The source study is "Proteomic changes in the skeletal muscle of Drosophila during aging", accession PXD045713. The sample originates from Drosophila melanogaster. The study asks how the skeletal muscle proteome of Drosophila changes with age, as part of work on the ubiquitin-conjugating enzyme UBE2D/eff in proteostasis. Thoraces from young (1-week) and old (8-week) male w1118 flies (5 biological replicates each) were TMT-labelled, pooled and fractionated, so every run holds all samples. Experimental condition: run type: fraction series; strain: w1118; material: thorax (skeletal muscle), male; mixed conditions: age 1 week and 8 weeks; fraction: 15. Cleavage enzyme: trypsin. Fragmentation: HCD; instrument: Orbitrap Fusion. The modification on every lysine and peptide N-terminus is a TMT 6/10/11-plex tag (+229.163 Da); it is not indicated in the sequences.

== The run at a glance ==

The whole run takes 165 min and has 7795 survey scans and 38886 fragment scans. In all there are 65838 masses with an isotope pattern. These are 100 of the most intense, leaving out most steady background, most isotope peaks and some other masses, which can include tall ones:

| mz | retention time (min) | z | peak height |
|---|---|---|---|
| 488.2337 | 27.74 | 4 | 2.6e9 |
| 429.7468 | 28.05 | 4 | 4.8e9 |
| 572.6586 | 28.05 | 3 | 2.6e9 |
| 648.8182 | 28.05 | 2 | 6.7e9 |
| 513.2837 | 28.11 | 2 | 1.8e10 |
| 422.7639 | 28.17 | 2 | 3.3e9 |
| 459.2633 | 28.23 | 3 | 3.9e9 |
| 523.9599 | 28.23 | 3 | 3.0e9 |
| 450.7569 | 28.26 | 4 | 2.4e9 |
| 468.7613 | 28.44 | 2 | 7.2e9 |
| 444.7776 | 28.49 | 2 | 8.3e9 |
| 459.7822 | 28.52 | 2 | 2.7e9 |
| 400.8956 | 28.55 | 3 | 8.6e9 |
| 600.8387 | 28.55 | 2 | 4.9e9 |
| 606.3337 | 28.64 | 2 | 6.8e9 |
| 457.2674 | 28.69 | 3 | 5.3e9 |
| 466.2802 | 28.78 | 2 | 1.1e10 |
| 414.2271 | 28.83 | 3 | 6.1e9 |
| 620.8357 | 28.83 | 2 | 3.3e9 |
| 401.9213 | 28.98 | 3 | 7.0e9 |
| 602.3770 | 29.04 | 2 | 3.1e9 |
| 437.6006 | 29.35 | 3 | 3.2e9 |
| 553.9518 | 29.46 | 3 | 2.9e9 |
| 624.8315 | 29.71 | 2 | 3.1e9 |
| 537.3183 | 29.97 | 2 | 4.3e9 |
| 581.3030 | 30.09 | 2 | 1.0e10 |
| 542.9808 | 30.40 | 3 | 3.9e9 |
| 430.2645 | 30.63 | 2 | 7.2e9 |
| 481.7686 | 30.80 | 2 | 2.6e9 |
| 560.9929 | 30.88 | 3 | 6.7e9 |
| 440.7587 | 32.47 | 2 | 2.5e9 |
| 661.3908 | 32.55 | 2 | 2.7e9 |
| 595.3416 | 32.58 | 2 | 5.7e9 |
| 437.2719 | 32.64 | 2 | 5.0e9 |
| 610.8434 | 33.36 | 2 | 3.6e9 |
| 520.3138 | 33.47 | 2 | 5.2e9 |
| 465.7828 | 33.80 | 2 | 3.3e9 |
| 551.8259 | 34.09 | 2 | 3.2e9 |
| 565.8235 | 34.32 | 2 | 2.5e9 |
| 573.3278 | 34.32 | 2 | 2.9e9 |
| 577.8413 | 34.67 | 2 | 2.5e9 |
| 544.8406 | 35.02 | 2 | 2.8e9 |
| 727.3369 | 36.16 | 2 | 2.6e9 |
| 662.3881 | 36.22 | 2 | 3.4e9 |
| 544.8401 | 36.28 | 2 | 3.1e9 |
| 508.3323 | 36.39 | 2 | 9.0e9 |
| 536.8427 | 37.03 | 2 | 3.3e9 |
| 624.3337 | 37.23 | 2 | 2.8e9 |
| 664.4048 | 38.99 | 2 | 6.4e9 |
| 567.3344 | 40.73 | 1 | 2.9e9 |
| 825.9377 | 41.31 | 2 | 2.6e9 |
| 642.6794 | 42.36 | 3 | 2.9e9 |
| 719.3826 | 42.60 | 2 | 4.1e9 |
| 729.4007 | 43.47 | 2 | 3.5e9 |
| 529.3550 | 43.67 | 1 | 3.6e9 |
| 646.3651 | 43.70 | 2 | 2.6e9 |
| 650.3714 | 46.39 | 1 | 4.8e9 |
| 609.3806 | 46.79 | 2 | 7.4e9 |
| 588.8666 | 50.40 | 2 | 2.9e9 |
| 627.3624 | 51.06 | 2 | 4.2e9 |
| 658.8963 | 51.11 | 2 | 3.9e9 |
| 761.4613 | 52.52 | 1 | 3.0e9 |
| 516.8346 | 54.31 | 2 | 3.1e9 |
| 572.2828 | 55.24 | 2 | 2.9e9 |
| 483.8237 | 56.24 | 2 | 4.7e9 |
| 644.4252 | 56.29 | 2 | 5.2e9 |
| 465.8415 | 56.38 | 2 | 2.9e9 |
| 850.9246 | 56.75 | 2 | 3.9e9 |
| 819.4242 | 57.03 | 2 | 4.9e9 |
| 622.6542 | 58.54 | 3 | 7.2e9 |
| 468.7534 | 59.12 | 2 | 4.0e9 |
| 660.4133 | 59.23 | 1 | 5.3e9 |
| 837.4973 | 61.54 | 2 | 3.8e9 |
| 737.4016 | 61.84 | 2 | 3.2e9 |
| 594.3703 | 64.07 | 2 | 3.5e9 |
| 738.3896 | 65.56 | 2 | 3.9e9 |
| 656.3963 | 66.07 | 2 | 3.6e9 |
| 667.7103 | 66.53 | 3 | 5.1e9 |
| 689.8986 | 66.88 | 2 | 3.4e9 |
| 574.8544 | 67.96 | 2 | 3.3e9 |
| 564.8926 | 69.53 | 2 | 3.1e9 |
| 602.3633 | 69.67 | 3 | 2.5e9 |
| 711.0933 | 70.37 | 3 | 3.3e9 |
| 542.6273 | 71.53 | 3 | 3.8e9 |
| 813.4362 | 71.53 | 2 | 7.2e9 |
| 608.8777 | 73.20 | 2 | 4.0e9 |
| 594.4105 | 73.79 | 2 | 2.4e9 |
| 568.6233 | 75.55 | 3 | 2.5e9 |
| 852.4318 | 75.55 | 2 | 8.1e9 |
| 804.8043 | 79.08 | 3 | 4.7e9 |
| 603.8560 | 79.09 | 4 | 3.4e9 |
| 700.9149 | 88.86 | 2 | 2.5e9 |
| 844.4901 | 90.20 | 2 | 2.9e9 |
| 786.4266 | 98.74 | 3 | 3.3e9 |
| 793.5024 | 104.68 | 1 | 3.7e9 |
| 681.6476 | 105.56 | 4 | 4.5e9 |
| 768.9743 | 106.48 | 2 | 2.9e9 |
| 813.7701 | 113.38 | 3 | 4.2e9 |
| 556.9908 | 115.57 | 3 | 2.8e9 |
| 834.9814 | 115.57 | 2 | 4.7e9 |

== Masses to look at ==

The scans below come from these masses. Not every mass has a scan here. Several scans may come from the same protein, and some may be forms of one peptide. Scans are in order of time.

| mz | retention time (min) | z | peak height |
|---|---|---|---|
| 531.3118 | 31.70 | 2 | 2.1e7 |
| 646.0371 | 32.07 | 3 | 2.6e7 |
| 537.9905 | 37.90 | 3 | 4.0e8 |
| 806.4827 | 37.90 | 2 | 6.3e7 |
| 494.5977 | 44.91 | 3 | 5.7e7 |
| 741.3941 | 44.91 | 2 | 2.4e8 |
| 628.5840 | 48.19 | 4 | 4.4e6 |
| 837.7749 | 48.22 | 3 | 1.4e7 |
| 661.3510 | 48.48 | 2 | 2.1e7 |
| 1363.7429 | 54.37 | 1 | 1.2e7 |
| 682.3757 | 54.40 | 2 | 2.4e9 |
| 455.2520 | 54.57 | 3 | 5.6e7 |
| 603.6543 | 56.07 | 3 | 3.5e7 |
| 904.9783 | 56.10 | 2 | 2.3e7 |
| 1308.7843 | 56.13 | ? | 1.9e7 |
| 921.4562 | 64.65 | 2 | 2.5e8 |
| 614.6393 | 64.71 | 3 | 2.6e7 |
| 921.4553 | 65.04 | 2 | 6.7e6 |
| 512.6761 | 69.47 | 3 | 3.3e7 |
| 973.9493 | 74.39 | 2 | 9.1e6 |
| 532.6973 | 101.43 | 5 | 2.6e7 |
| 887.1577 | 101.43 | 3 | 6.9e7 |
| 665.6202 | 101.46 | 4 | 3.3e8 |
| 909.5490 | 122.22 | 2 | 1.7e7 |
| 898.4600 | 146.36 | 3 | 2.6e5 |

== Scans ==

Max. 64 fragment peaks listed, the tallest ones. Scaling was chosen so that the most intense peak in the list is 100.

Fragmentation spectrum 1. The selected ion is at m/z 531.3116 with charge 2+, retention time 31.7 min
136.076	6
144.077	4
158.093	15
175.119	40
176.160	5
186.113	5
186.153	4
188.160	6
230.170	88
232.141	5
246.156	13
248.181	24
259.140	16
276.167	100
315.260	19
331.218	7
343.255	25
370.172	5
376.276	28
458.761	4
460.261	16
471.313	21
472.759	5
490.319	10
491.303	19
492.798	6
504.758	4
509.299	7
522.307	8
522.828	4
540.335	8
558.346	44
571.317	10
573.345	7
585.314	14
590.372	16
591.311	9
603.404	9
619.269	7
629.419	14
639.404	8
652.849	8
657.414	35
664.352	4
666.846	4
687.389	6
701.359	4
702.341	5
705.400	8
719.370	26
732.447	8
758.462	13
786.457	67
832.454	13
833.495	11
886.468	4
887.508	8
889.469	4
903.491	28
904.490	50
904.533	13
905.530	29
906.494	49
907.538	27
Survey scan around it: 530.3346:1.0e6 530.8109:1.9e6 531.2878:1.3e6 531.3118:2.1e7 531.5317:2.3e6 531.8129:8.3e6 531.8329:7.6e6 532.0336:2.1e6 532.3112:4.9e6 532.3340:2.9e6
Candidate: IQSVETR (firm)
From: Glutaminyl-peptide cyclotransferase (isoQC, Q86PD7)
Fragment annotation: y2 (276.167) | cleaved tag (230.170) | b5 (786.457) | b3 (558.346) | y1 (175.119) | b4 (657.414) | y6 (719.370) | b1 (343.255) | b2 (471.313) | a1 (315.260) | y2-NH3 (259.140) | y1-NH3 (158.093) | a4 (629.419) | a5 (758.462) | y5 (591.311) | b4-H2O (639.404) | p-H2O^2+ (522.307) | b3-H2O (540.335) | b6 (887.508) | y6-NH3 (702.341) | y6-H2O (701.359)

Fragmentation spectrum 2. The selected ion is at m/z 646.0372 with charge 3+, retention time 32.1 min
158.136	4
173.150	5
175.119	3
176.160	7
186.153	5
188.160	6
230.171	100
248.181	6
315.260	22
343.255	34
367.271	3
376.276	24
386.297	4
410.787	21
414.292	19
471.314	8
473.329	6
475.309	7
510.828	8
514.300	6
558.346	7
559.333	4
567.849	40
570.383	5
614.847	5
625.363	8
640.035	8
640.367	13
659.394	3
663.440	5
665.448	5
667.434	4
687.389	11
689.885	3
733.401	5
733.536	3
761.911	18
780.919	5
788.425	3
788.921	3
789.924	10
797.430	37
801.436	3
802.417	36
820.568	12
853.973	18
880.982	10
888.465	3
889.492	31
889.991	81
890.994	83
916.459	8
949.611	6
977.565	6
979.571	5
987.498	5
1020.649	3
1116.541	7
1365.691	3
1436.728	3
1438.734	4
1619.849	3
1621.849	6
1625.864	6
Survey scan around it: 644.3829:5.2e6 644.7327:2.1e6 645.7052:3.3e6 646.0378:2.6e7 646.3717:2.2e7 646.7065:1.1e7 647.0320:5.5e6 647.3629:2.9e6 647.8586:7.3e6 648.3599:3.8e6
Candidate: LAGSEDNAESKK (firm)
From: ribose-phosphate diphosphokinase (Prps, Q9VT33)
Fragment annotation: cleaved tag (230.171) | y6^2+ (567.849) | y11^2+ (797.430) | b6 (802.417) | b1 (343.255) | y1 (376.276) | a1 (315.260) | y3^2+ (410.787) | b2 (414.292) | y10^2+ (761.911) | p-NH3^3+ (640.367) | y3 (820.568) | b5 (687.389) | y5^2+ (510.828) | p-H2O^3+ (640.035) | y7^2+ (625.363) | b7 (916.459) | b3 (471.314) | y4^2+ (475.309) | b9 (1116.541) | b4 (558.346) | y4 (949.611) | b8 (987.498) | b11^2+ (780.919) | y9^2+ (733.401) | a2 (386.297) | y6-NH3^2+ (559.333) | a5 (659.394) | y5 (1020.649) | y11-NH3^2+ (788.921) | a7 (888.465) | y2 (733.536) | y8^2+ (689.885) | y2^2+ (367.271) | y11-H2O^2+ (788.425)

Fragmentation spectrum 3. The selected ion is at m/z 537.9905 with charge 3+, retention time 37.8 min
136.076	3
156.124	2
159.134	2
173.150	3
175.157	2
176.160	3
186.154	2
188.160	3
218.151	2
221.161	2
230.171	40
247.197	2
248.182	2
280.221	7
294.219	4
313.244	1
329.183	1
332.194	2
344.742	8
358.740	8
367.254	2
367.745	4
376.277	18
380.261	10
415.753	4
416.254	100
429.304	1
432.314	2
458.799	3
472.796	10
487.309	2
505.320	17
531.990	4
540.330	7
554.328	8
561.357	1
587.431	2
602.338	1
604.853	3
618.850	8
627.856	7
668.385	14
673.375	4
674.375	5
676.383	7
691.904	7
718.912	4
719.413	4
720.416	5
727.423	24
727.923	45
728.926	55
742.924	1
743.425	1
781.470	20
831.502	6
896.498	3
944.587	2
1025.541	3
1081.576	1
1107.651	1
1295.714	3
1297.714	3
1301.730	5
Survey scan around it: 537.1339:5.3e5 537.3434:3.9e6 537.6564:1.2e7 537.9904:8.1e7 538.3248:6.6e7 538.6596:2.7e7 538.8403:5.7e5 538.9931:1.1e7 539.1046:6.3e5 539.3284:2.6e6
Candidate: KEDLYEK (firm)
From: Eukaryotic translation elongation factor 2 (eEF2, P13060)
Fragment annotation: b3^2+ (416.254) | cleaved tag (230.171) | y4 (781.470) | y1 (376.277) | y2 (505.320) | y3 (668.385) | b4^2+ (472.796) | b2^2+ (358.740) | b5^2+ (554.328) | b6^2+ (618.850) | b3 (831.502) | p-H2O^3+ (531.990) | b1^2+ (294.219) | y5 (896.498) | y6 (1025.541) | imm. Y (136.076) | y2-H2O (487.309) | b4 (944.587) | b1 (587.431) | b5 (1107.651)

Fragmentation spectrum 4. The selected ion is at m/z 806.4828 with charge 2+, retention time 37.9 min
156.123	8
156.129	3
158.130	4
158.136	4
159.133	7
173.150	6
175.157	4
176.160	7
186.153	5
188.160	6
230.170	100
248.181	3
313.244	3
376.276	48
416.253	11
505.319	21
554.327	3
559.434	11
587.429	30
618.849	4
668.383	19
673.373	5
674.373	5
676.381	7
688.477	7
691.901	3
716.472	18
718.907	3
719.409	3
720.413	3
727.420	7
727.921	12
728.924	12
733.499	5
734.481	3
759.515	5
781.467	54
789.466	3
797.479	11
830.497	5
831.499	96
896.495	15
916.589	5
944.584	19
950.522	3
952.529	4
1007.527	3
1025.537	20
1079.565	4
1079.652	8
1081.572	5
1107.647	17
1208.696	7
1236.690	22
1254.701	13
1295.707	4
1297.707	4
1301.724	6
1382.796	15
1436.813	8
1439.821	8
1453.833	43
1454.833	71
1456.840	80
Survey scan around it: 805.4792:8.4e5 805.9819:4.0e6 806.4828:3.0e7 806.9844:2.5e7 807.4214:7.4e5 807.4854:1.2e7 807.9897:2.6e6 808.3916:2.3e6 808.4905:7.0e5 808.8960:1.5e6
The same neutral mass as scan 3, in a different charge state and at about the same time. Recurring here: that scan's b5^2+, b6^2+, y1, y2, y3, y4, y5 and y6.
Candidate: KEDLYEK (firm)
From: Eukaryotic translation elongation factor 2 (eEF2, P13060)
Fragment annotation: cleaved tag (230.170) | b3 (831.499) | y4 (781.467) | y1 (376.276) | b1 (587.429) | b6 (1236.690) | y2 (505.319) | y6 (1025.537) | b4 (944.584) | y3 (668.383) | b2 (716.472) | b5 (1107.647) | y5 (896.495) | a1 (559.434) | p-H2O^2+ (797.479) | a5 (1079.652) | a2 (688.477) | a6 (1208.696) | a4 (916.589) | b6^2+ (618.849) | y6-H2O (1007.527) | b5^2+ (554.327)

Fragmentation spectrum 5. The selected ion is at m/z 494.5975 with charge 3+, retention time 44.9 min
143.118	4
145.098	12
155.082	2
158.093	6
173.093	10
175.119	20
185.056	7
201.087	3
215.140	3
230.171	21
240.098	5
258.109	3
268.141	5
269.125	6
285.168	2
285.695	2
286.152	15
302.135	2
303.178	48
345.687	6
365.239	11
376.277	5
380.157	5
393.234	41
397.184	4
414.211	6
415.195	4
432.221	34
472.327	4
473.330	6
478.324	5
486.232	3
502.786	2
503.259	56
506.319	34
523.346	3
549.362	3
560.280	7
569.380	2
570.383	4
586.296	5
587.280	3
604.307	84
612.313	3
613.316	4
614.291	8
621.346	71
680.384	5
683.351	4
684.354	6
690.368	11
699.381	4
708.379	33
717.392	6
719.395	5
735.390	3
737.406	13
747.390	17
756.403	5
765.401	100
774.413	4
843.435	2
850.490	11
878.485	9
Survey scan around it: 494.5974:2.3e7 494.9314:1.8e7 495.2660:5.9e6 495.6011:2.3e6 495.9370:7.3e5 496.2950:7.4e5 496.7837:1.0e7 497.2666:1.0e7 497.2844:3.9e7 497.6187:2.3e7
Candidate: YLDSGLTAEQR (firm)
From: Failed axon connections (fax, Q95RI5)
Fragment annotation: b5 (765.401) | y5 (604.307) | b3 (621.346) | y4 (503.259) | y2 (303.178) | b1 (393.234) | b2 (506.319) | y3 (432.221) | b4 (708.379) | cleaved tag (230.171) | y1 (175.119) | b5-H2O (747.390) | y2-NH3 (286.152) | a5 (737.406) | internal TA-CO (145.098) | a6 (850.490) | b4-H2O (690.368) | a1 (365.239) | internal TA (173.093) | b6 (878.485) | y3-H2O (414.211) | y1-NH3 (158.093) | y6 (717.392) | a4 (680.384) | a2 (478.324) | y7-H2O (756.403) | internal EQ-H2O (240.098) | y5-H2O (586.296) | y6-H2O (699.381) | y7 (774.413) | y3-NH3 (415.195) | y4-NH3 (486.232) | internal LT (215.140) | y5-NH3 (587.280) | internal AE (201.087) | internal EQ (258.109) | internal TAE (302.135) | y2-H2O (285.168) | internal TA-H2O (155.082) | y8-H2O (843.435)

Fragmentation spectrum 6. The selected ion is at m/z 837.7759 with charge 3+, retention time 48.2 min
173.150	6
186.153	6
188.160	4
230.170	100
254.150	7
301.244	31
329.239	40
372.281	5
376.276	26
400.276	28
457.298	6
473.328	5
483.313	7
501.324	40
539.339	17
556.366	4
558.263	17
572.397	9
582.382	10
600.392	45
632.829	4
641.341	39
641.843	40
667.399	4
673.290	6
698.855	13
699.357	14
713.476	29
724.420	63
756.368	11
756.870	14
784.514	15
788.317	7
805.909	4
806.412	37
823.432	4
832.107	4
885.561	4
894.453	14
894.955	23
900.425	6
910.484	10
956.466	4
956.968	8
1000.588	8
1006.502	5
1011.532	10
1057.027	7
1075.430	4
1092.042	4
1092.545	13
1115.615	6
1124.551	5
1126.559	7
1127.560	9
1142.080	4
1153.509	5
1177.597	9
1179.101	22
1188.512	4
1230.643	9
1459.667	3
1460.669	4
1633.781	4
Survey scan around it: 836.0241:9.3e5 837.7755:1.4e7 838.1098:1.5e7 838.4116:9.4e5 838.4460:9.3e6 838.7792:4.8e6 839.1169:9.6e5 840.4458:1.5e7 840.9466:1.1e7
Candidate: VATVIATDDDNRTADGQYK (firm)
From: Sodium/potassium-transporting ATPase subunit alpha (Atpalpha, P13607)
Fragment annotation: cleaved tag (230.170) | y4 (724.420) | b4 (600.392) | y9^2+ 13C (641.843) | b3 (501.324) | b1 (329.239) | y9^2+ (641.341) | a1 (301.244) | b5 (713.476) | b2 (400.276) | y1 (376.276) | b15^2+ 13C (894.955) | y2 (539.339) | b6 (784.514) | y11^2+ 13C (756.870) | b15^2+ (894.453) | y10^2+ 13C (699.357) | y10^2+ (698.855) | y11^2+ (756.368) | y7 (1011.532) | y6 (910.484) | b4-H2O (582.382) | a4 (572.397) | b10 (1230.643) | b8 (1000.588) | y15^2+ 13C (956.968) | b3-H2O (483.313) | b9 (1115.615) | a2 (372.281) | a3 (473.328) | y18^2+ (1092.042) | p-NH3^3+ (832.107) | y9-NH3^2+ (632.829) | y15^2+ (956.466) | b7 (885.561) | y3 (667.399)

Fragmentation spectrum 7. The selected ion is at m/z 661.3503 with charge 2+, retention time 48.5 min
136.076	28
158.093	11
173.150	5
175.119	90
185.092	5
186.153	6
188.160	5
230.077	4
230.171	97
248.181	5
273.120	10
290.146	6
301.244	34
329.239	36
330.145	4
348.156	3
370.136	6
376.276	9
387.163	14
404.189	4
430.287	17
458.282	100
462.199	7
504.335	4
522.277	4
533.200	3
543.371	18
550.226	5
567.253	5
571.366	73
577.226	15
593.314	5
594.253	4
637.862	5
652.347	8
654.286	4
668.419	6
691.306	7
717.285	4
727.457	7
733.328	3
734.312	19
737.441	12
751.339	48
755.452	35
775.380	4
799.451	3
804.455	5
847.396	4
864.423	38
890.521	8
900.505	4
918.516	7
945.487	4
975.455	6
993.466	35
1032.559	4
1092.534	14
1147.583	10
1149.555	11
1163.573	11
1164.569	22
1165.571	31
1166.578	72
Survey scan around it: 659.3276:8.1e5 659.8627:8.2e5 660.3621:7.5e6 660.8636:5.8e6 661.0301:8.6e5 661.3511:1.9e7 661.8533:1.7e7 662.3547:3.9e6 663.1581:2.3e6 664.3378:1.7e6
Candidate: VELPSYNDR (firm)
From: Serine protease 1 (Jon99Cii, C0HKF7)
Fragment annotation: b2 (458.282) | cleaved tag (230.171) | y1 (175.119) | b3 (571.366) | y6 (751.339) | y7 (864.423) | b1 (329.239) | b5 (755.452) | y8 (993.466) | a1 (301.244) | imm. Y (136.076) | y6-NH3 (734.312) | a3 (543.371) | a2 (430.287) | internal PSYND (577.226) | y3-NH3 (387.163) | b5-H2O (737.441) | y1-NH3 (158.093) | b8 (1147.583) | y2-NH3 (273.120) | p-H2O^2+ (652.347) | a6 (890.521) | b6 (918.516) | a5 (727.457) | internal PSYN (462.199) | y8-H2O (975.455) | y2 (290.146) | b4 (668.419) | y4 (567.253) | internal PS (185.092) | y4-NH3 (550.226) | y5 (654.286) | internal PSY-H2O (330.145) | b7 (1032.559) | y3 (404.189) | internal ND (230.077) | y7-NH3 (847.396) | b6-H2O (900.505) | y6-H2O (733.328) | internal PSY (348.156)

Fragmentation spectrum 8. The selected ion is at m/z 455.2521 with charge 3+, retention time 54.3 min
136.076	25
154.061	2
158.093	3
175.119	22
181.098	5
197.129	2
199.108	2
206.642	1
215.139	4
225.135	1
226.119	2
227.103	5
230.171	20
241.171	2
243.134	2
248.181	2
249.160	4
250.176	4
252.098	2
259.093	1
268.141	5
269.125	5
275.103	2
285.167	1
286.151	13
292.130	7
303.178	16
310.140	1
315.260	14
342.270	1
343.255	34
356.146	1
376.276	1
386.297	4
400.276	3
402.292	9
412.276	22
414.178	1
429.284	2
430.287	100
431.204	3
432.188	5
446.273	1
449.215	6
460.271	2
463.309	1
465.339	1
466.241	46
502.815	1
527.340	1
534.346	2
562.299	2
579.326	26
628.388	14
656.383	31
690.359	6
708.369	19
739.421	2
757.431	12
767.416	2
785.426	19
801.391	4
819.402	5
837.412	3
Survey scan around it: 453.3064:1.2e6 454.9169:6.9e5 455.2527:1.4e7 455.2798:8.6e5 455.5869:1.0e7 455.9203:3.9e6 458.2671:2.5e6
Candidate: ISPEELYQR (firm)
From: Sodium/potassium-transporting ATPase subunit alpha (Atpalpha, P13607)
Fragment annotation: b2 (430.287) | y3 (466.241) | b1 (343.255) | b4 (656.383) | y4 (579.326) | imm. Y (136.076) | y1 (175.119) | b2-H2O (412.276) | cleaved tag (230.171) | y5 (708.369) | b5 (785.426) | y2 (303.178) | a1 (315.260) | a4 (628.388) | y2-NH3 (286.151) | a5 (757.431) | a2 (402.292) | internal YQ (292.130) | y3-NH3 (449.215) | y5-H2O (690.359) | y6-H2O (819.402) | internal PE (227.103) | internal EL-CO (215.139) | y6 (837.412) | y1-NH3 (158.093) | internal EL (243.134) | b5-H2O (767.416) | internal PE-CO (199.108) | y4-NH3 (562.299) | y2-H2O (285.167) | internal PEE (356.146) | internal EE (259.093) | b3 (527.340)

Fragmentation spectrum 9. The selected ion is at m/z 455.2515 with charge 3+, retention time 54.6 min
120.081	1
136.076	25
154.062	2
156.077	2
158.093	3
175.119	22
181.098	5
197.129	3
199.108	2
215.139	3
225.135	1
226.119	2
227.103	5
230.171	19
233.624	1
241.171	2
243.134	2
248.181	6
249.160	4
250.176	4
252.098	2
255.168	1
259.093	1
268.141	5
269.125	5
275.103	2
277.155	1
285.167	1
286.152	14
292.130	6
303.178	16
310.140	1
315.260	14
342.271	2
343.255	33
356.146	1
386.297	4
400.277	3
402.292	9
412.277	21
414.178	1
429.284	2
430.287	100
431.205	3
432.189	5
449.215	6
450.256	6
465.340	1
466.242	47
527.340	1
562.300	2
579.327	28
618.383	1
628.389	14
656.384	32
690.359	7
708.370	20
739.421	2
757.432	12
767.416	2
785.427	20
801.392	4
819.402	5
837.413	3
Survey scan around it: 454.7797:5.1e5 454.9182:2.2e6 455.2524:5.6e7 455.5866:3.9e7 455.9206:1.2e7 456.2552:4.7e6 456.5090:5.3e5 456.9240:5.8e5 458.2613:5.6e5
The same precursor as scan 8 and at about the same time. Shared peaks include scan 8's b4, b5, y1, y2, y3, y4, y5 and y6.
Candidate: ISPEELYQR (firm)
From: Sodium/potassium-transporting ATPase subunit alpha (Atpalpha, P13607)
Fragment annotation: b2 (430.287) | y3 (466.242) | b1 (343.255) | b4 (656.384) | y4 (579.327) | imm. Y (136.076) | y1 (175.119) | b2-H2O (412.277) | y5 (708.370) | b5 (785.427) | cleaved tag (230.171) | y2 (303.178) | a4 (628.389) | a1 (315.260) | y2-NH3 (286.152) | a5 (757.432) | a2 (402.292) | y5-H2O (690.359) | y3-NH3 (449.215) | internal YQ (292.130) | internal PE (227.103) | y6-H2O (819.402) | internal LY-CO (249.160) | y6 (837.413) | internal EL-CO (215.139) | y1-NH3 (158.093) | b5-H2O (767.416) | internal PE-CO (199.108) | internal EL (243.134) | y4-NH3 (562.300) | internal PEE (356.146) | y2-H2O (285.167) | y3^2+ (233.624) | internal LY (277.155) | internal EE (259.093) | b3 (527.340)

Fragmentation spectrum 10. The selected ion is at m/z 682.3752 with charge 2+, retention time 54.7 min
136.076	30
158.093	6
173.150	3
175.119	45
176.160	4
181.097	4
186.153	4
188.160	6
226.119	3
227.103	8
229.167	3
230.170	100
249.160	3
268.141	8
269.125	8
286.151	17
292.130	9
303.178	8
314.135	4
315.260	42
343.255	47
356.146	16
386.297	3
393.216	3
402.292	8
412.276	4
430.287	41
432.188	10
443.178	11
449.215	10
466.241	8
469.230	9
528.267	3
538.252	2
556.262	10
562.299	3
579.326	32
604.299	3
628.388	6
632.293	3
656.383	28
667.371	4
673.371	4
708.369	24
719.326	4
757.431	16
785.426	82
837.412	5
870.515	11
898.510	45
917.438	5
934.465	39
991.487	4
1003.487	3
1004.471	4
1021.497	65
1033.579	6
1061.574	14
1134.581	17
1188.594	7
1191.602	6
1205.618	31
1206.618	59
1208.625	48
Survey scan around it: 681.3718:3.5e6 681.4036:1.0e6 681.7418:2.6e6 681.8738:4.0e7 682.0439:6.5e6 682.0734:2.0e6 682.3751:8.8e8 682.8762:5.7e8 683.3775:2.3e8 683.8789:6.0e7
The same neutral mass as scan 8, in a different charge state and at about the same time. Recurring here: scan 8's b4, b5, y1, y2, y3, y4, y5 and y6.
Candidate: ISPEELYQR (firm)
From: Sodium/potassium-transporting ATPase subunit alpha (Atpalpha, P13607)
Fragment annotation: cleaved tag (230.170) | b5 (785.426) | y8 (1021.497) | b1 (343.255) | b6 (898.510) | y1 (175.119) | a1 (315.260) | b2 (430.287) | y7 (934.465) | y4 (579.326) | imm. Y (136.076) | b4 (656.383) | y5 (708.369) | y2-NH3 (286.151) | a5 (757.431) | internal PEE (356.146) | b7 (1061.574) | a6 (870.515) | internal SPEE (443.178) | y3-NH3 (449.215) | internal YQ (292.130) | internal PEEL (469.230) | internal PE (227.103) | y3 (466.241) | a2 (402.292) | y2 (303.178) | y1-NH3 (158.093) | a7 (1033.579) | a4 (628.388) | y6 (837.412) | y7-NH3 (917.438) | p-H2O^2+ (673.371) | internal SPE (314.135) | y8-NH3 (1004.471) | b2-H2O (412.276) | y8-H2O (1003.487) | y4-NH3 (562.299) | internal PEELY (632.293)

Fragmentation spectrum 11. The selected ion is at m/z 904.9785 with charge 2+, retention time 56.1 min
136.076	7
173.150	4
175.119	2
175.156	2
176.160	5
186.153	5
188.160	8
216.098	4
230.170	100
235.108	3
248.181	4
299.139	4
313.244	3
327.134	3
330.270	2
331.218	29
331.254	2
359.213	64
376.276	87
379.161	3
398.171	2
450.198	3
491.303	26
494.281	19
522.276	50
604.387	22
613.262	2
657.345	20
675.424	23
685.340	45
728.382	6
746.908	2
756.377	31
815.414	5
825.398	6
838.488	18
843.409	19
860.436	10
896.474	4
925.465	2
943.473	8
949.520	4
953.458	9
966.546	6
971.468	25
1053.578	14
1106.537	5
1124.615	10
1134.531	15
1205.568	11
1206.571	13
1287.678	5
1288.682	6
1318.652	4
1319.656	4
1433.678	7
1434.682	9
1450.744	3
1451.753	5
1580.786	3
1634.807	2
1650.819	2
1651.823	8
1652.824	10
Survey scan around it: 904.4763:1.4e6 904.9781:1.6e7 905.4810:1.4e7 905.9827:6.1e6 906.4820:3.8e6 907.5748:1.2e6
Candidate: EYYASQYALDK (firm)
From: Glucosidase II subunit alpha (GCS2alpha, Q7KMM4)
Fragment annotation: cleaved tag (230.170) | y1 (376.276) | b1 (359.213) | b2 (522.276) | b3 (685.340) | b4 (756.377) | a1 (331.218) | y2 (491.303) | b6 (971.468) | y4 (675.424) | y3 (604.387) | a3 (657.345) | a2 (494.281) | b5 (843.409) | y5 (838.488) | b7 (1134.531) | y7 (1053.578) | b8 13C (1206.571) | b8 (1205.568) | y8 (1124.615) | b6-H2O (953.458) | b10 13C (1434.682) | a6 (943.473) | imm. Y (136.076) | b10 (1433.678) | a4 (728.382) | b5-H2O (825.398) | y6 (966.546) | y9 13C (1288.682) | a7 (1106.537) | y9 (1287.678) | a5 (815.414) | y10 13C (1451.753) | b9 13C (1319.656) | y6-NH3 (949.520) | internal SQ (216.098) | internal YY-CO (299.139) | b9 (1318.652) | internal YASQ (450.198) | y10 (1450.744) | internal YY (327.134) | internal YA (235.108) | internal SQY (379.161) | internal YYA (398.171)

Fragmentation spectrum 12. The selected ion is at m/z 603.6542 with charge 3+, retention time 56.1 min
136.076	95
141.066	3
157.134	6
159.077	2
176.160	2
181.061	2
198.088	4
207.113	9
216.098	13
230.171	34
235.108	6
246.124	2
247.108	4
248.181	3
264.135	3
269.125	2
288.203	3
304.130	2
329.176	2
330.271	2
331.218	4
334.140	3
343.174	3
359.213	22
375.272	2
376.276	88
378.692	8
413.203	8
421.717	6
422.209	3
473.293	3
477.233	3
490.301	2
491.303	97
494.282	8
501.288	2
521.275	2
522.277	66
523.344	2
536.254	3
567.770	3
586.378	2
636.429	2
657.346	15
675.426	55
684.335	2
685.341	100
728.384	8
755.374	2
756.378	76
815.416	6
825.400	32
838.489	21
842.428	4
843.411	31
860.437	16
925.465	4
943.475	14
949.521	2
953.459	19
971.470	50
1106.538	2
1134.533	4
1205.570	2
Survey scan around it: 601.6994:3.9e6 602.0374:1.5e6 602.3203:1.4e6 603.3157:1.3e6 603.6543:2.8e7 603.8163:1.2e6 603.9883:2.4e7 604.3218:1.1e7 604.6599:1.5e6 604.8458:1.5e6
Same neutral mass as scan 11, in a different charge state and at about the same time. The peaks in common include that scan's b5, b6, b7, b8, y1, y2, y4 and y5.
Candidate: EYYASQYALDK (firm)
From: Glucosidase II subunit alpha (GCS2alpha, Q7KMM4)
Fragment annotation: b3 (685.341) | y2 (491.303) | imm. Y (136.076) | y1 (376.276) | b4 (756.378) | b2 (522.277) | y4 (675.426) | b6 (971.470) | cleaved tag (230.171) | b5-H2O (825.400) | b5 (843.411) | b1 (359.213) | y5 (838.489) | b6-H2O (953.459) | a3 (657.346) | a6 (943.475) | internal SQ (216.098) | internal YA-CO (207.113) | a2 (494.282) | a4 (728.384) | a5 (815.416) | internal YA (235.108) | a1 (331.218) | internal SQ-H2O (198.088) | b7 (1134.533) | internal AS-H2O (141.066) | y2-H2O (473.293) | b8 (1205.570) | internal AS (159.077) | y6-NH3 (949.521) | y3-H2O (586.378) | a7 (1106.538)

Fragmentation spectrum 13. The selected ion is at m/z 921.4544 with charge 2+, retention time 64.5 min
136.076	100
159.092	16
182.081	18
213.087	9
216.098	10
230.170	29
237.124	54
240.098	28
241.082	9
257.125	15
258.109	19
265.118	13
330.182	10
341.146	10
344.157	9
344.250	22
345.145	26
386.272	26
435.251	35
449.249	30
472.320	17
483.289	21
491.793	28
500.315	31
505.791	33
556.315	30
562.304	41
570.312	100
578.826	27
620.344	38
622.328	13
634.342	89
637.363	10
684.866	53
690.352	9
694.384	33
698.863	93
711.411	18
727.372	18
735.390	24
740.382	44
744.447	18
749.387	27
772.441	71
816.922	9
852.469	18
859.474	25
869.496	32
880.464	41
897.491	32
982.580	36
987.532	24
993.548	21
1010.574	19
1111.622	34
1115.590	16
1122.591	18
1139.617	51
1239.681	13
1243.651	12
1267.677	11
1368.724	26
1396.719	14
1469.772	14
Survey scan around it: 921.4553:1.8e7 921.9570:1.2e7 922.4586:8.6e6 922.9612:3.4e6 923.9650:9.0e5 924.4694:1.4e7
Candidate: RNPGGWLEQETYY (firm)
From: Sodium/potassium-transporting ATPase subunit alpha (Atpalpha, P13607)
Fragment annotation: b8^2+ (570.312) | imm. Y (136.076) | b10^2+ (698.863) | b9^2+ (634.342) | internal TY-CO (237.124) | b8 (1139.617) | b11-H2O^2+ (740.382) | b6-NH3 (880.464) | a7 (982.580) | a8 (1111.622) | b7^2+ (505.791) | b5-NH3 (694.384) | a6 (869.496) | b6 (897.491) | b2 (500.315) | b6^2+ (449.249) | cleaved tag (230.170) | internal EQ-H2O (240.098) | b11^2+ (749.387) | y2 (345.145) | a10 (1368.724) | b1 (386.272) | b7-NH3 (993.548) | b2-NH3 (483.289) | b7 (1010.574) | internal EQ (258.109) | y1 (182.081) | b8-NH3 (1122.591) | b5 (711.411) | a2 (472.320) | imm. W (159.092) | b10 (1396.719) | internal TY (265.118) | a9 (1239.681) | b9 (1267.677) | b4-NH3 (637.363) | b10-NH3^2+ (690.352)

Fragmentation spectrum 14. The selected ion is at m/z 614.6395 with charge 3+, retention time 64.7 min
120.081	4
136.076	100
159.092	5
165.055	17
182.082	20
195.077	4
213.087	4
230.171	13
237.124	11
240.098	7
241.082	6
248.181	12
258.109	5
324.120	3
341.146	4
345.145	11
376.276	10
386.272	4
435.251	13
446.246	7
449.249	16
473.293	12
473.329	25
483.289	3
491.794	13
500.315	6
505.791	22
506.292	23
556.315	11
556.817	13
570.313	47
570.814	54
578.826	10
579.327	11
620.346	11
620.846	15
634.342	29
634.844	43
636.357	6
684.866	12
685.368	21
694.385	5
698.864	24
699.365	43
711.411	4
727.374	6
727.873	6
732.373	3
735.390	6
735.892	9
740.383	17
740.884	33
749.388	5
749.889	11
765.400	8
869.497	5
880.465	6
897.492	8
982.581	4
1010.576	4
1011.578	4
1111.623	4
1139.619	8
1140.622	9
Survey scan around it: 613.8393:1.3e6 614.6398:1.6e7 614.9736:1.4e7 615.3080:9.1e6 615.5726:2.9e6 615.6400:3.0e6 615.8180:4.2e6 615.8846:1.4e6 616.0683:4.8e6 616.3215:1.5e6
The same neutral mass as scan 13, at another charge and at about the same time. Recurring here: that scan's b7^2+, b8, b8^2+, b9^2+, b10^2+, b11^2+, y1 and y2.
Candidate: RNPGGWLEQETYY (firm)
From: Sodium/potassium-transporting ATPase subunit alpha (Atpalpha, P13607)
Fragment annotation: imm. Y (136.076) | b8^2+ 13C (570.814) | b8^2+ (570.313) | b9^2+ 13C (634.844) | b9^2+ (634.342) | b10^2+ (698.864) | b7^2+ 13C (506.292) | b7^2+ (505.791) | y1 (182.082) | b11-H2O^2+ (740.383) | b6^2+ (449.249) | cleaved tag (230.171) | y2 (345.145) | b8 13C (1140.622) | b8 (1139.619) | b6 (897.492) | internal EQ-H2O (240.098) | b6-NH3 (880.465) | b2 (500.315) | b5-NH3 (694.385) | internal EQ (258.109) | a6 (869.497) | imm. W (159.092) | b11^2+ (749.388) | a7 (982.581) | b7 13C (1011.578) | a8 (1111.623) | b5 (711.411) | b1 (386.272) | b7 (1010.576) | b2-NH3 (483.289)

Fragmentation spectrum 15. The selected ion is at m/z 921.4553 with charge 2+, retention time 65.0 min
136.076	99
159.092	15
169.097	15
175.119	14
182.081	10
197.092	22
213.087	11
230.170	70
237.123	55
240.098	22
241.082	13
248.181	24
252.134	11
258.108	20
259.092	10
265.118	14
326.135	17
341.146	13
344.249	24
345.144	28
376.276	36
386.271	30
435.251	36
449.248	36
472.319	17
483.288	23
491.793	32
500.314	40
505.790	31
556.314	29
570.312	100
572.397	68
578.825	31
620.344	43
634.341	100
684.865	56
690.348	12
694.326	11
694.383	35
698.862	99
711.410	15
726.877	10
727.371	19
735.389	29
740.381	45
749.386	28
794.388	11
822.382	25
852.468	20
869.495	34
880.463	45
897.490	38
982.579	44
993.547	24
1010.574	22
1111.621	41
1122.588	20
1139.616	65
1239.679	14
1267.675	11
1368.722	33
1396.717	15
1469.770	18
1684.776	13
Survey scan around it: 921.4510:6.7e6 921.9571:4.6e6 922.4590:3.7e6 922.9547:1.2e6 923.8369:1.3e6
The same neutral mass as scan 14, at another charge and at about the same time. The peaks in common include scan 14's b7^2+, b8, b8^2+, b9^2+, b10^2+, b11^2+, y1 and y2.
Candidate: RNPGGWLEQETYY (firm)
From: Sodium/potassium-transporting ATPase subunit alpha (Atpalpha, P13607)
Fragment annotation: b9^2+ (634.341) | b8^2+ (570.312) | imm. Y (136.076) | b10^2+ (698.862) | cleaved tag (230.170) | b8 (1139.616) | internal TY-CO (237.123) | b6-NH3 (880.463) | b11-H2O^2+ (740.381) | a7 (982.579) | a8 (1111.621) | b2 (500.314) | b6 (897.490) | b6^2+ (449.248) | b5-NH3 (694.383) | a6 (869.495) | a10 (1368.722) | b7^2+ (505.790) | b1 (386.271) | b11^2+ (749.386) | y2 (345.144) | b7-NH3 (993.547) | b2-NH3 (483.288) | internal EQ-H2O (240.098) | b7 (1010.574) | b8-NH3 (1122.588) | internal EQ (258.108) | a2 (472.319) | b5 (711.410) | imm. W (159.092) | b10 (1396.717) | a9 (1239.679) | internal TY (265.118) | b10-NH3^2+ (690.348) | b9 (1267.675) | y1 (182.081)

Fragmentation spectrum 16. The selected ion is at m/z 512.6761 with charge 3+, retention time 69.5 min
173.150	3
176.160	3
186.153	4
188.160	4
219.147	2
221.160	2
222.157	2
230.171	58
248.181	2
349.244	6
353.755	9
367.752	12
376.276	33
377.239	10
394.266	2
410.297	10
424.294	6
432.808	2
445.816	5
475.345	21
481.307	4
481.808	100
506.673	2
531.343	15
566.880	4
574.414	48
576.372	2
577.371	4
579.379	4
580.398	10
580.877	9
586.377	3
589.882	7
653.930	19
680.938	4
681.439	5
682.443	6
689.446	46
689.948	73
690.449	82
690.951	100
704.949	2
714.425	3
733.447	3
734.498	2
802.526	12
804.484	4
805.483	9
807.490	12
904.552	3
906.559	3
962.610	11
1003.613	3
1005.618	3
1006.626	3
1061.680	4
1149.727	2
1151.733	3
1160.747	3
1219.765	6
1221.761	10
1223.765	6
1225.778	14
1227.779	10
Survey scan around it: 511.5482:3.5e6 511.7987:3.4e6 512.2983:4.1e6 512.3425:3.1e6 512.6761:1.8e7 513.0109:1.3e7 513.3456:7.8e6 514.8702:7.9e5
Candidate: FKIDVVK (firm)
From: Eukaryotic translation elongation factor 2 (eEF2, P13060)
Fragment annotation: b4^2+ (481.808) | cleaved tag (230.171) | y3 (574.414) | y4 (689.446) | y1 (376.276) | y2 (475.345) | b5^2+ (531.343) | b2^2+ (367.752) | y5 (802.526) | b4 (962.610) | y6^2+ (580.398) | b1 (377.239) | b6^2+ (580.877) | a1 (349.244) | b3^2+ (424.294) | b5 (1061.680) | b6 (1160.747) | internal KID (586.377) | b2 (734.498) | p-H2O^3+ (506.673)

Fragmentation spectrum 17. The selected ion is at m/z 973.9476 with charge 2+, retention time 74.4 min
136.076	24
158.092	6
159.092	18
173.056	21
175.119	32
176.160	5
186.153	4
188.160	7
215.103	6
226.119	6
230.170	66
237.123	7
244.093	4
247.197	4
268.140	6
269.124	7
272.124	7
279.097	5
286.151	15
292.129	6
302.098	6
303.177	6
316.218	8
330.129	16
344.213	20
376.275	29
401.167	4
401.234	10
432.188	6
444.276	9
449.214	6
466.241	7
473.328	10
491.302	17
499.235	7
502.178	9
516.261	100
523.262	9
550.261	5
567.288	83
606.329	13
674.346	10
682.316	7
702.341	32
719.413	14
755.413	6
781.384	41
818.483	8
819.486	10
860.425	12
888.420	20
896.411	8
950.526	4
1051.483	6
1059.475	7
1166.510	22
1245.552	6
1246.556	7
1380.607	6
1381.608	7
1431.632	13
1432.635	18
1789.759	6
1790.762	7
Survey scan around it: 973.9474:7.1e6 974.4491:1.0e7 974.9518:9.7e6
Candidate: NGDWWYDVDTYQR (firm)
From: Glucosidase II subunit alpha (GCS2alpha, Q7KMM4)
Fragment annotation: b3 (516.261) | y4 (567.288) | cleaved tag (230.170) | y6 (781.384) | b4 (702.341) | y1 (175.119) | imm. Y (136.076) | b7 (1166.510) | internal GD (173.056) | b5 (888.420) | b1 (344.213) | y10 13C (1432.635) | imm. W (159.092) | internal DVD (330.129) | y2-NH3 (286.151) | y10 (1431.632) | a5 (860.425) | a4 (674.346) | b2 (401.234) | a1 (316.218) | y7 (896.411) | y9 13C (1246.556) | y8 (1059.475) | b3-NH3 (499.235) | b9 13C (1381.608) | y3 (466.241) | y5 (682.316) | b9 (1380.607) | b6 (1051.483) | y1-NH3 (158.092) | y3-NH3 (449.214) | internal DV (215.103) | y9 (1245.552) | internal YQ (292.129) | y2 (303.177) | internal YD (279.097) | y4-NH3 (550.261)

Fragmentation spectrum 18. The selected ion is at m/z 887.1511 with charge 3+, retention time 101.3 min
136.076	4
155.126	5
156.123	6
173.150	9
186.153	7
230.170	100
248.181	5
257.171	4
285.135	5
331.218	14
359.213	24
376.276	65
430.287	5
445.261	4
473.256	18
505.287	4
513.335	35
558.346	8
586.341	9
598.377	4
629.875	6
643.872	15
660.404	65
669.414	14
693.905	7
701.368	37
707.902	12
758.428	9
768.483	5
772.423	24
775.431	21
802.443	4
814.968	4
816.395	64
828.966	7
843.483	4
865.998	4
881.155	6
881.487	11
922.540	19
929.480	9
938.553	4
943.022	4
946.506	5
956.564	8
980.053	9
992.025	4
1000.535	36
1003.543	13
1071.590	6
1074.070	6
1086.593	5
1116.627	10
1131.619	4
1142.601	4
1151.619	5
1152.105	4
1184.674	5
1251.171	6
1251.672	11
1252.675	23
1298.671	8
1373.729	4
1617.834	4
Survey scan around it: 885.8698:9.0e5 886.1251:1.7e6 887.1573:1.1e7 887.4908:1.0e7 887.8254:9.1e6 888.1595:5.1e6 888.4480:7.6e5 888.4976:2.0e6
Candidate: ENLDDLKQELDIDFHK (good)
From: Sodium/potassium-transporting ATPase subunit alpha (Atpalpha, P13607)
Fragment annotation: cleaved tag (230.170) | y1 (376.276) | y3 (660.404) | b5 (816.395) | b4 (701.368) | b13^2+ (1000.535) | y2 (513.335) | b1 (359.213) | b9^2+ (772.423) | y4 (775.431) | y11^2+ (922.540) | b2 (473.256) | b7^2+ (643.872) | a1 (331.218) | y6 (1003.543) | b8^2+ (707.902) | p-NH3^3+ (881.487) | y7 (1116.627) | y12^2+ (980.053) | b3 (586.341) | b6 (929.480) | a3 (558.346) | b10^2+ (828.966) | b14^2+ (1074.070) | p-H2O^3+ (881.155) | internal FH (285.135) | a2 (445.261) | b15^2+ (1142.601) | b13-NH3^2+ (992.025) | y9 (1373.729) | y10^2+ (865.998) | b12^2+ (943.022) | y2^2+ (257.171)

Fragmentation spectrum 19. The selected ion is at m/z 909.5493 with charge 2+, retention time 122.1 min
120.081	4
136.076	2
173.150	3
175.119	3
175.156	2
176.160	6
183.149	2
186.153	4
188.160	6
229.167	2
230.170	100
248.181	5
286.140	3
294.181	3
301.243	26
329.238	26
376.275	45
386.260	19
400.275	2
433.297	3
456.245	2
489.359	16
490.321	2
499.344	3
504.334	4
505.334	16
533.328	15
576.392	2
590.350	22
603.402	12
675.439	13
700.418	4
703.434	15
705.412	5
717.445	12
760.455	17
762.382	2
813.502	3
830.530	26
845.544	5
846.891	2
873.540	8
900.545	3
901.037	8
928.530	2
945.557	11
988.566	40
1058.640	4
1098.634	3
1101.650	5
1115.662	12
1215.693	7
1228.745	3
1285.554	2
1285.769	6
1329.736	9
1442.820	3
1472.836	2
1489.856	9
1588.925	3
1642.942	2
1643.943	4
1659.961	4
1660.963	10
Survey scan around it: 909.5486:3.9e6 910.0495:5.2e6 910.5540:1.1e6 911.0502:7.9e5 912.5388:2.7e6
Candidate: VGFGLGLDLNNLK (firm)
From: UDP-glucuronosyltransferase (Ugt86Dd-RB, C6TP53)
Fragment annotation: cleaved tag (230.170) | y1 (376.275) | b8 (988.566) | b1 (329.238) | y5 (830.530) | a1 (301.243) | b4 (590.350) | b2 (386.260) | b6 (760.455) | y2 (489.359) | a3 (505.334) | b5 (703.434) | b3 (533.328) | a5 (675.439) | y4 (717.445) | y3 (603.402) | y8 (1115.662) | y6 (945.557) | y12 (1489.856) | b11 (1329.736) | p-NH3^2+ (901.037) | b7 (873.540) | b10 (1215.693) | y10 (1285.769) | a7 (845.544) | b9 (1101.650) | imm. F (120.081) | y4-NH3 (700.418) | y7 (1058.640) | b12 (1442.820) | p-H2O^2+ (900.545) | y9 (1228.745) | y8-NH3 (1098.634) | y5-NH3 (813.502) | internal GLD (286.140) | y6-NH3 (928.530) | internal LDLN (456.245) | y12-NH3 (1472.836)

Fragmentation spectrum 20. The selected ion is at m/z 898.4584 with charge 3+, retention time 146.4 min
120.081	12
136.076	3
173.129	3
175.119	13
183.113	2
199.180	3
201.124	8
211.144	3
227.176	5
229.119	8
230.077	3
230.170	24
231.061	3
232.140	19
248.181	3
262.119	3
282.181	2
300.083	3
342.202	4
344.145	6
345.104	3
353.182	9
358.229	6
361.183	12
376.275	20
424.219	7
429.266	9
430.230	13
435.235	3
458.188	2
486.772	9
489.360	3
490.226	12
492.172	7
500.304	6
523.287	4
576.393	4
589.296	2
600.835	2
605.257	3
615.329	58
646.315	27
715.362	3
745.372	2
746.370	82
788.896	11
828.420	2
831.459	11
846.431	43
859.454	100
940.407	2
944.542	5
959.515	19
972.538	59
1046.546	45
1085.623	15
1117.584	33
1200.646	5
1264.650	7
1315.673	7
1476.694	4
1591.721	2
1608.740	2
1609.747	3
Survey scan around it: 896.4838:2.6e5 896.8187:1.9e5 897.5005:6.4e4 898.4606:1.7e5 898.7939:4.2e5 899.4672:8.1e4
Candidate: QAADMILLDDNFASIVTGVEEGR (firm)
From: Sodium/potassium-transporting ATPase subunit alpha (Atpalpha, P13607)
Fragment annotation: b6 (859.454) | b5 (746.370) | b7 (972.538) | b4 (615.329) | y10 (1046.546) | y8 (846.431) | y11 (1117.584) | y6 (646.315) | cleaved tag (230.170) | y2 (232.140) | y9 (959.515) | b8 (1085.623) | y1 (175.119) | imm. F (120.081) | y3 (361.183) | y4 (490.226) | a6 (831.459) | b2 (429.266) | internal SI (201.124) | internal LD (229.119) | b10 (1315.673) | y12 (1264.650) | internal DDNF (492.172) | b3 (500.304) | internal LDD (344.145) | b1 (358.229) | internal IL (227.176) | a7 (944.542) | b9 (1200.646) | internal LLD (342.202) | y14-NH3 (1476.694) | internal DDN (345.104) | internal SI-CO (173.129) | internal DN (230.077) | internal IL-CO (199.180) | internal NF (262.119) | internal DD (231.061) | y15 13C (1609.747) | y8-H2O (828.420) | y15 (1608.740) | y5 (589.296) | internal LDDN (458.188) | internal SI-H2O (183.113) | y15-NH3 (1591.721)

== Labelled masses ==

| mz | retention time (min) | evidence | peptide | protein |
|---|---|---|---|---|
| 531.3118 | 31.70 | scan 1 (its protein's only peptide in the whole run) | IQSVETR | isoQC (rests on one peptide) |
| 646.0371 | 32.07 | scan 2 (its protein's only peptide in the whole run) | LAGSEDNAESKK | Prps (rests on one peptide) |
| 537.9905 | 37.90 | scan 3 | KEDLYEK | eEF2 |
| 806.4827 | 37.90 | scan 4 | KEDLYEK | eEF2 |
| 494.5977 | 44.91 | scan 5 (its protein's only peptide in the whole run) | YLDSGLTAEQR | fax (rests on one peptide) |
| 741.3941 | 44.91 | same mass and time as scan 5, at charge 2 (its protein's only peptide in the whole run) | YLDSGLTAEQR | fax (rests on one peptide) |
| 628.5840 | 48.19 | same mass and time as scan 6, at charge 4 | VATVIATDDDNRTADGQYK | Atpalpha |
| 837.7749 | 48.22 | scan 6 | VATVIATDDDNRTADGQYK | Atpalpha |
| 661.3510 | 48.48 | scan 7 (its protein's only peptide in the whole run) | VELPSYNDR | Jon99Cii (rests on one peptide) |
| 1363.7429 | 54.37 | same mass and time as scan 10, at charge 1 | ISPEELYQR | Atpalpha |
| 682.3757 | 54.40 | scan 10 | ISPEELYQR | Atpalpha |
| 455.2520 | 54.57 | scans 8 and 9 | ISPEELYQR | Atpalpha |
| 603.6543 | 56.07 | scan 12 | EYYASQYALDK | GCS2alpha |
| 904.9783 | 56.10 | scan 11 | EYYASQYALDK | GCS2alpha |
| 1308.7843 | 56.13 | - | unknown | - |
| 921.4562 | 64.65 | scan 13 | RNPGGWLEQETYY | Atpalpha |
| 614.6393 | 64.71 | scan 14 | RNPGGWLEQETYY | Atpalpha |
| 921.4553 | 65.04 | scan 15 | RNPGGWLEQETYY | Atpalpha |
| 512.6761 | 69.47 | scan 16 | FKIDVVK | eEF2 |
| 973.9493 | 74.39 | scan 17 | NGDWWYDVDTYQR | GCS2alpha |
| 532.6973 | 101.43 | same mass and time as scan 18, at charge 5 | ENLDDLKQELDIDFHK | Atpalpha |
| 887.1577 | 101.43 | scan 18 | ENLDDLKQELDIDFHK | Atpalpha |
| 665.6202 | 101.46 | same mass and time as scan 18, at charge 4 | ENLDDLKQELDIDFHK | Atpalpha |
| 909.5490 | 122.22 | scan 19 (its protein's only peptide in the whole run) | VGFGLGLDLNNLK | Ugt86Dd-RB (rests on one peptide) |
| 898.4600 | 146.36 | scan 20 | QAADMILLDDNFASIVTGVEEGR | Atpalpha |

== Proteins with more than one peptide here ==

- Scans 3, 4 and 16: 2 peptides of Eukaryotic translation elongation factor 2 (eEF2, P13060). These scans cover residues 239-245 and 425-431 of its 844 residues.
- Scans 6, 8, 9, 10, 13, 14, 15, 18 and 20: 5 peptides of Sodium/potassium-transporting ATPase subunit alpha (Atpalpha, P13607). These scans cover residues 17-35, 48-72, 762-784 and 1029-1041 of its 1041 residues.
- Scans 11, 12 and 17: 2 peptides of Glucosidase II subunit alpha (GCS2alpha, Q7KMM4). These scans cover residues 497-507 and 754-766 of its 924 residues.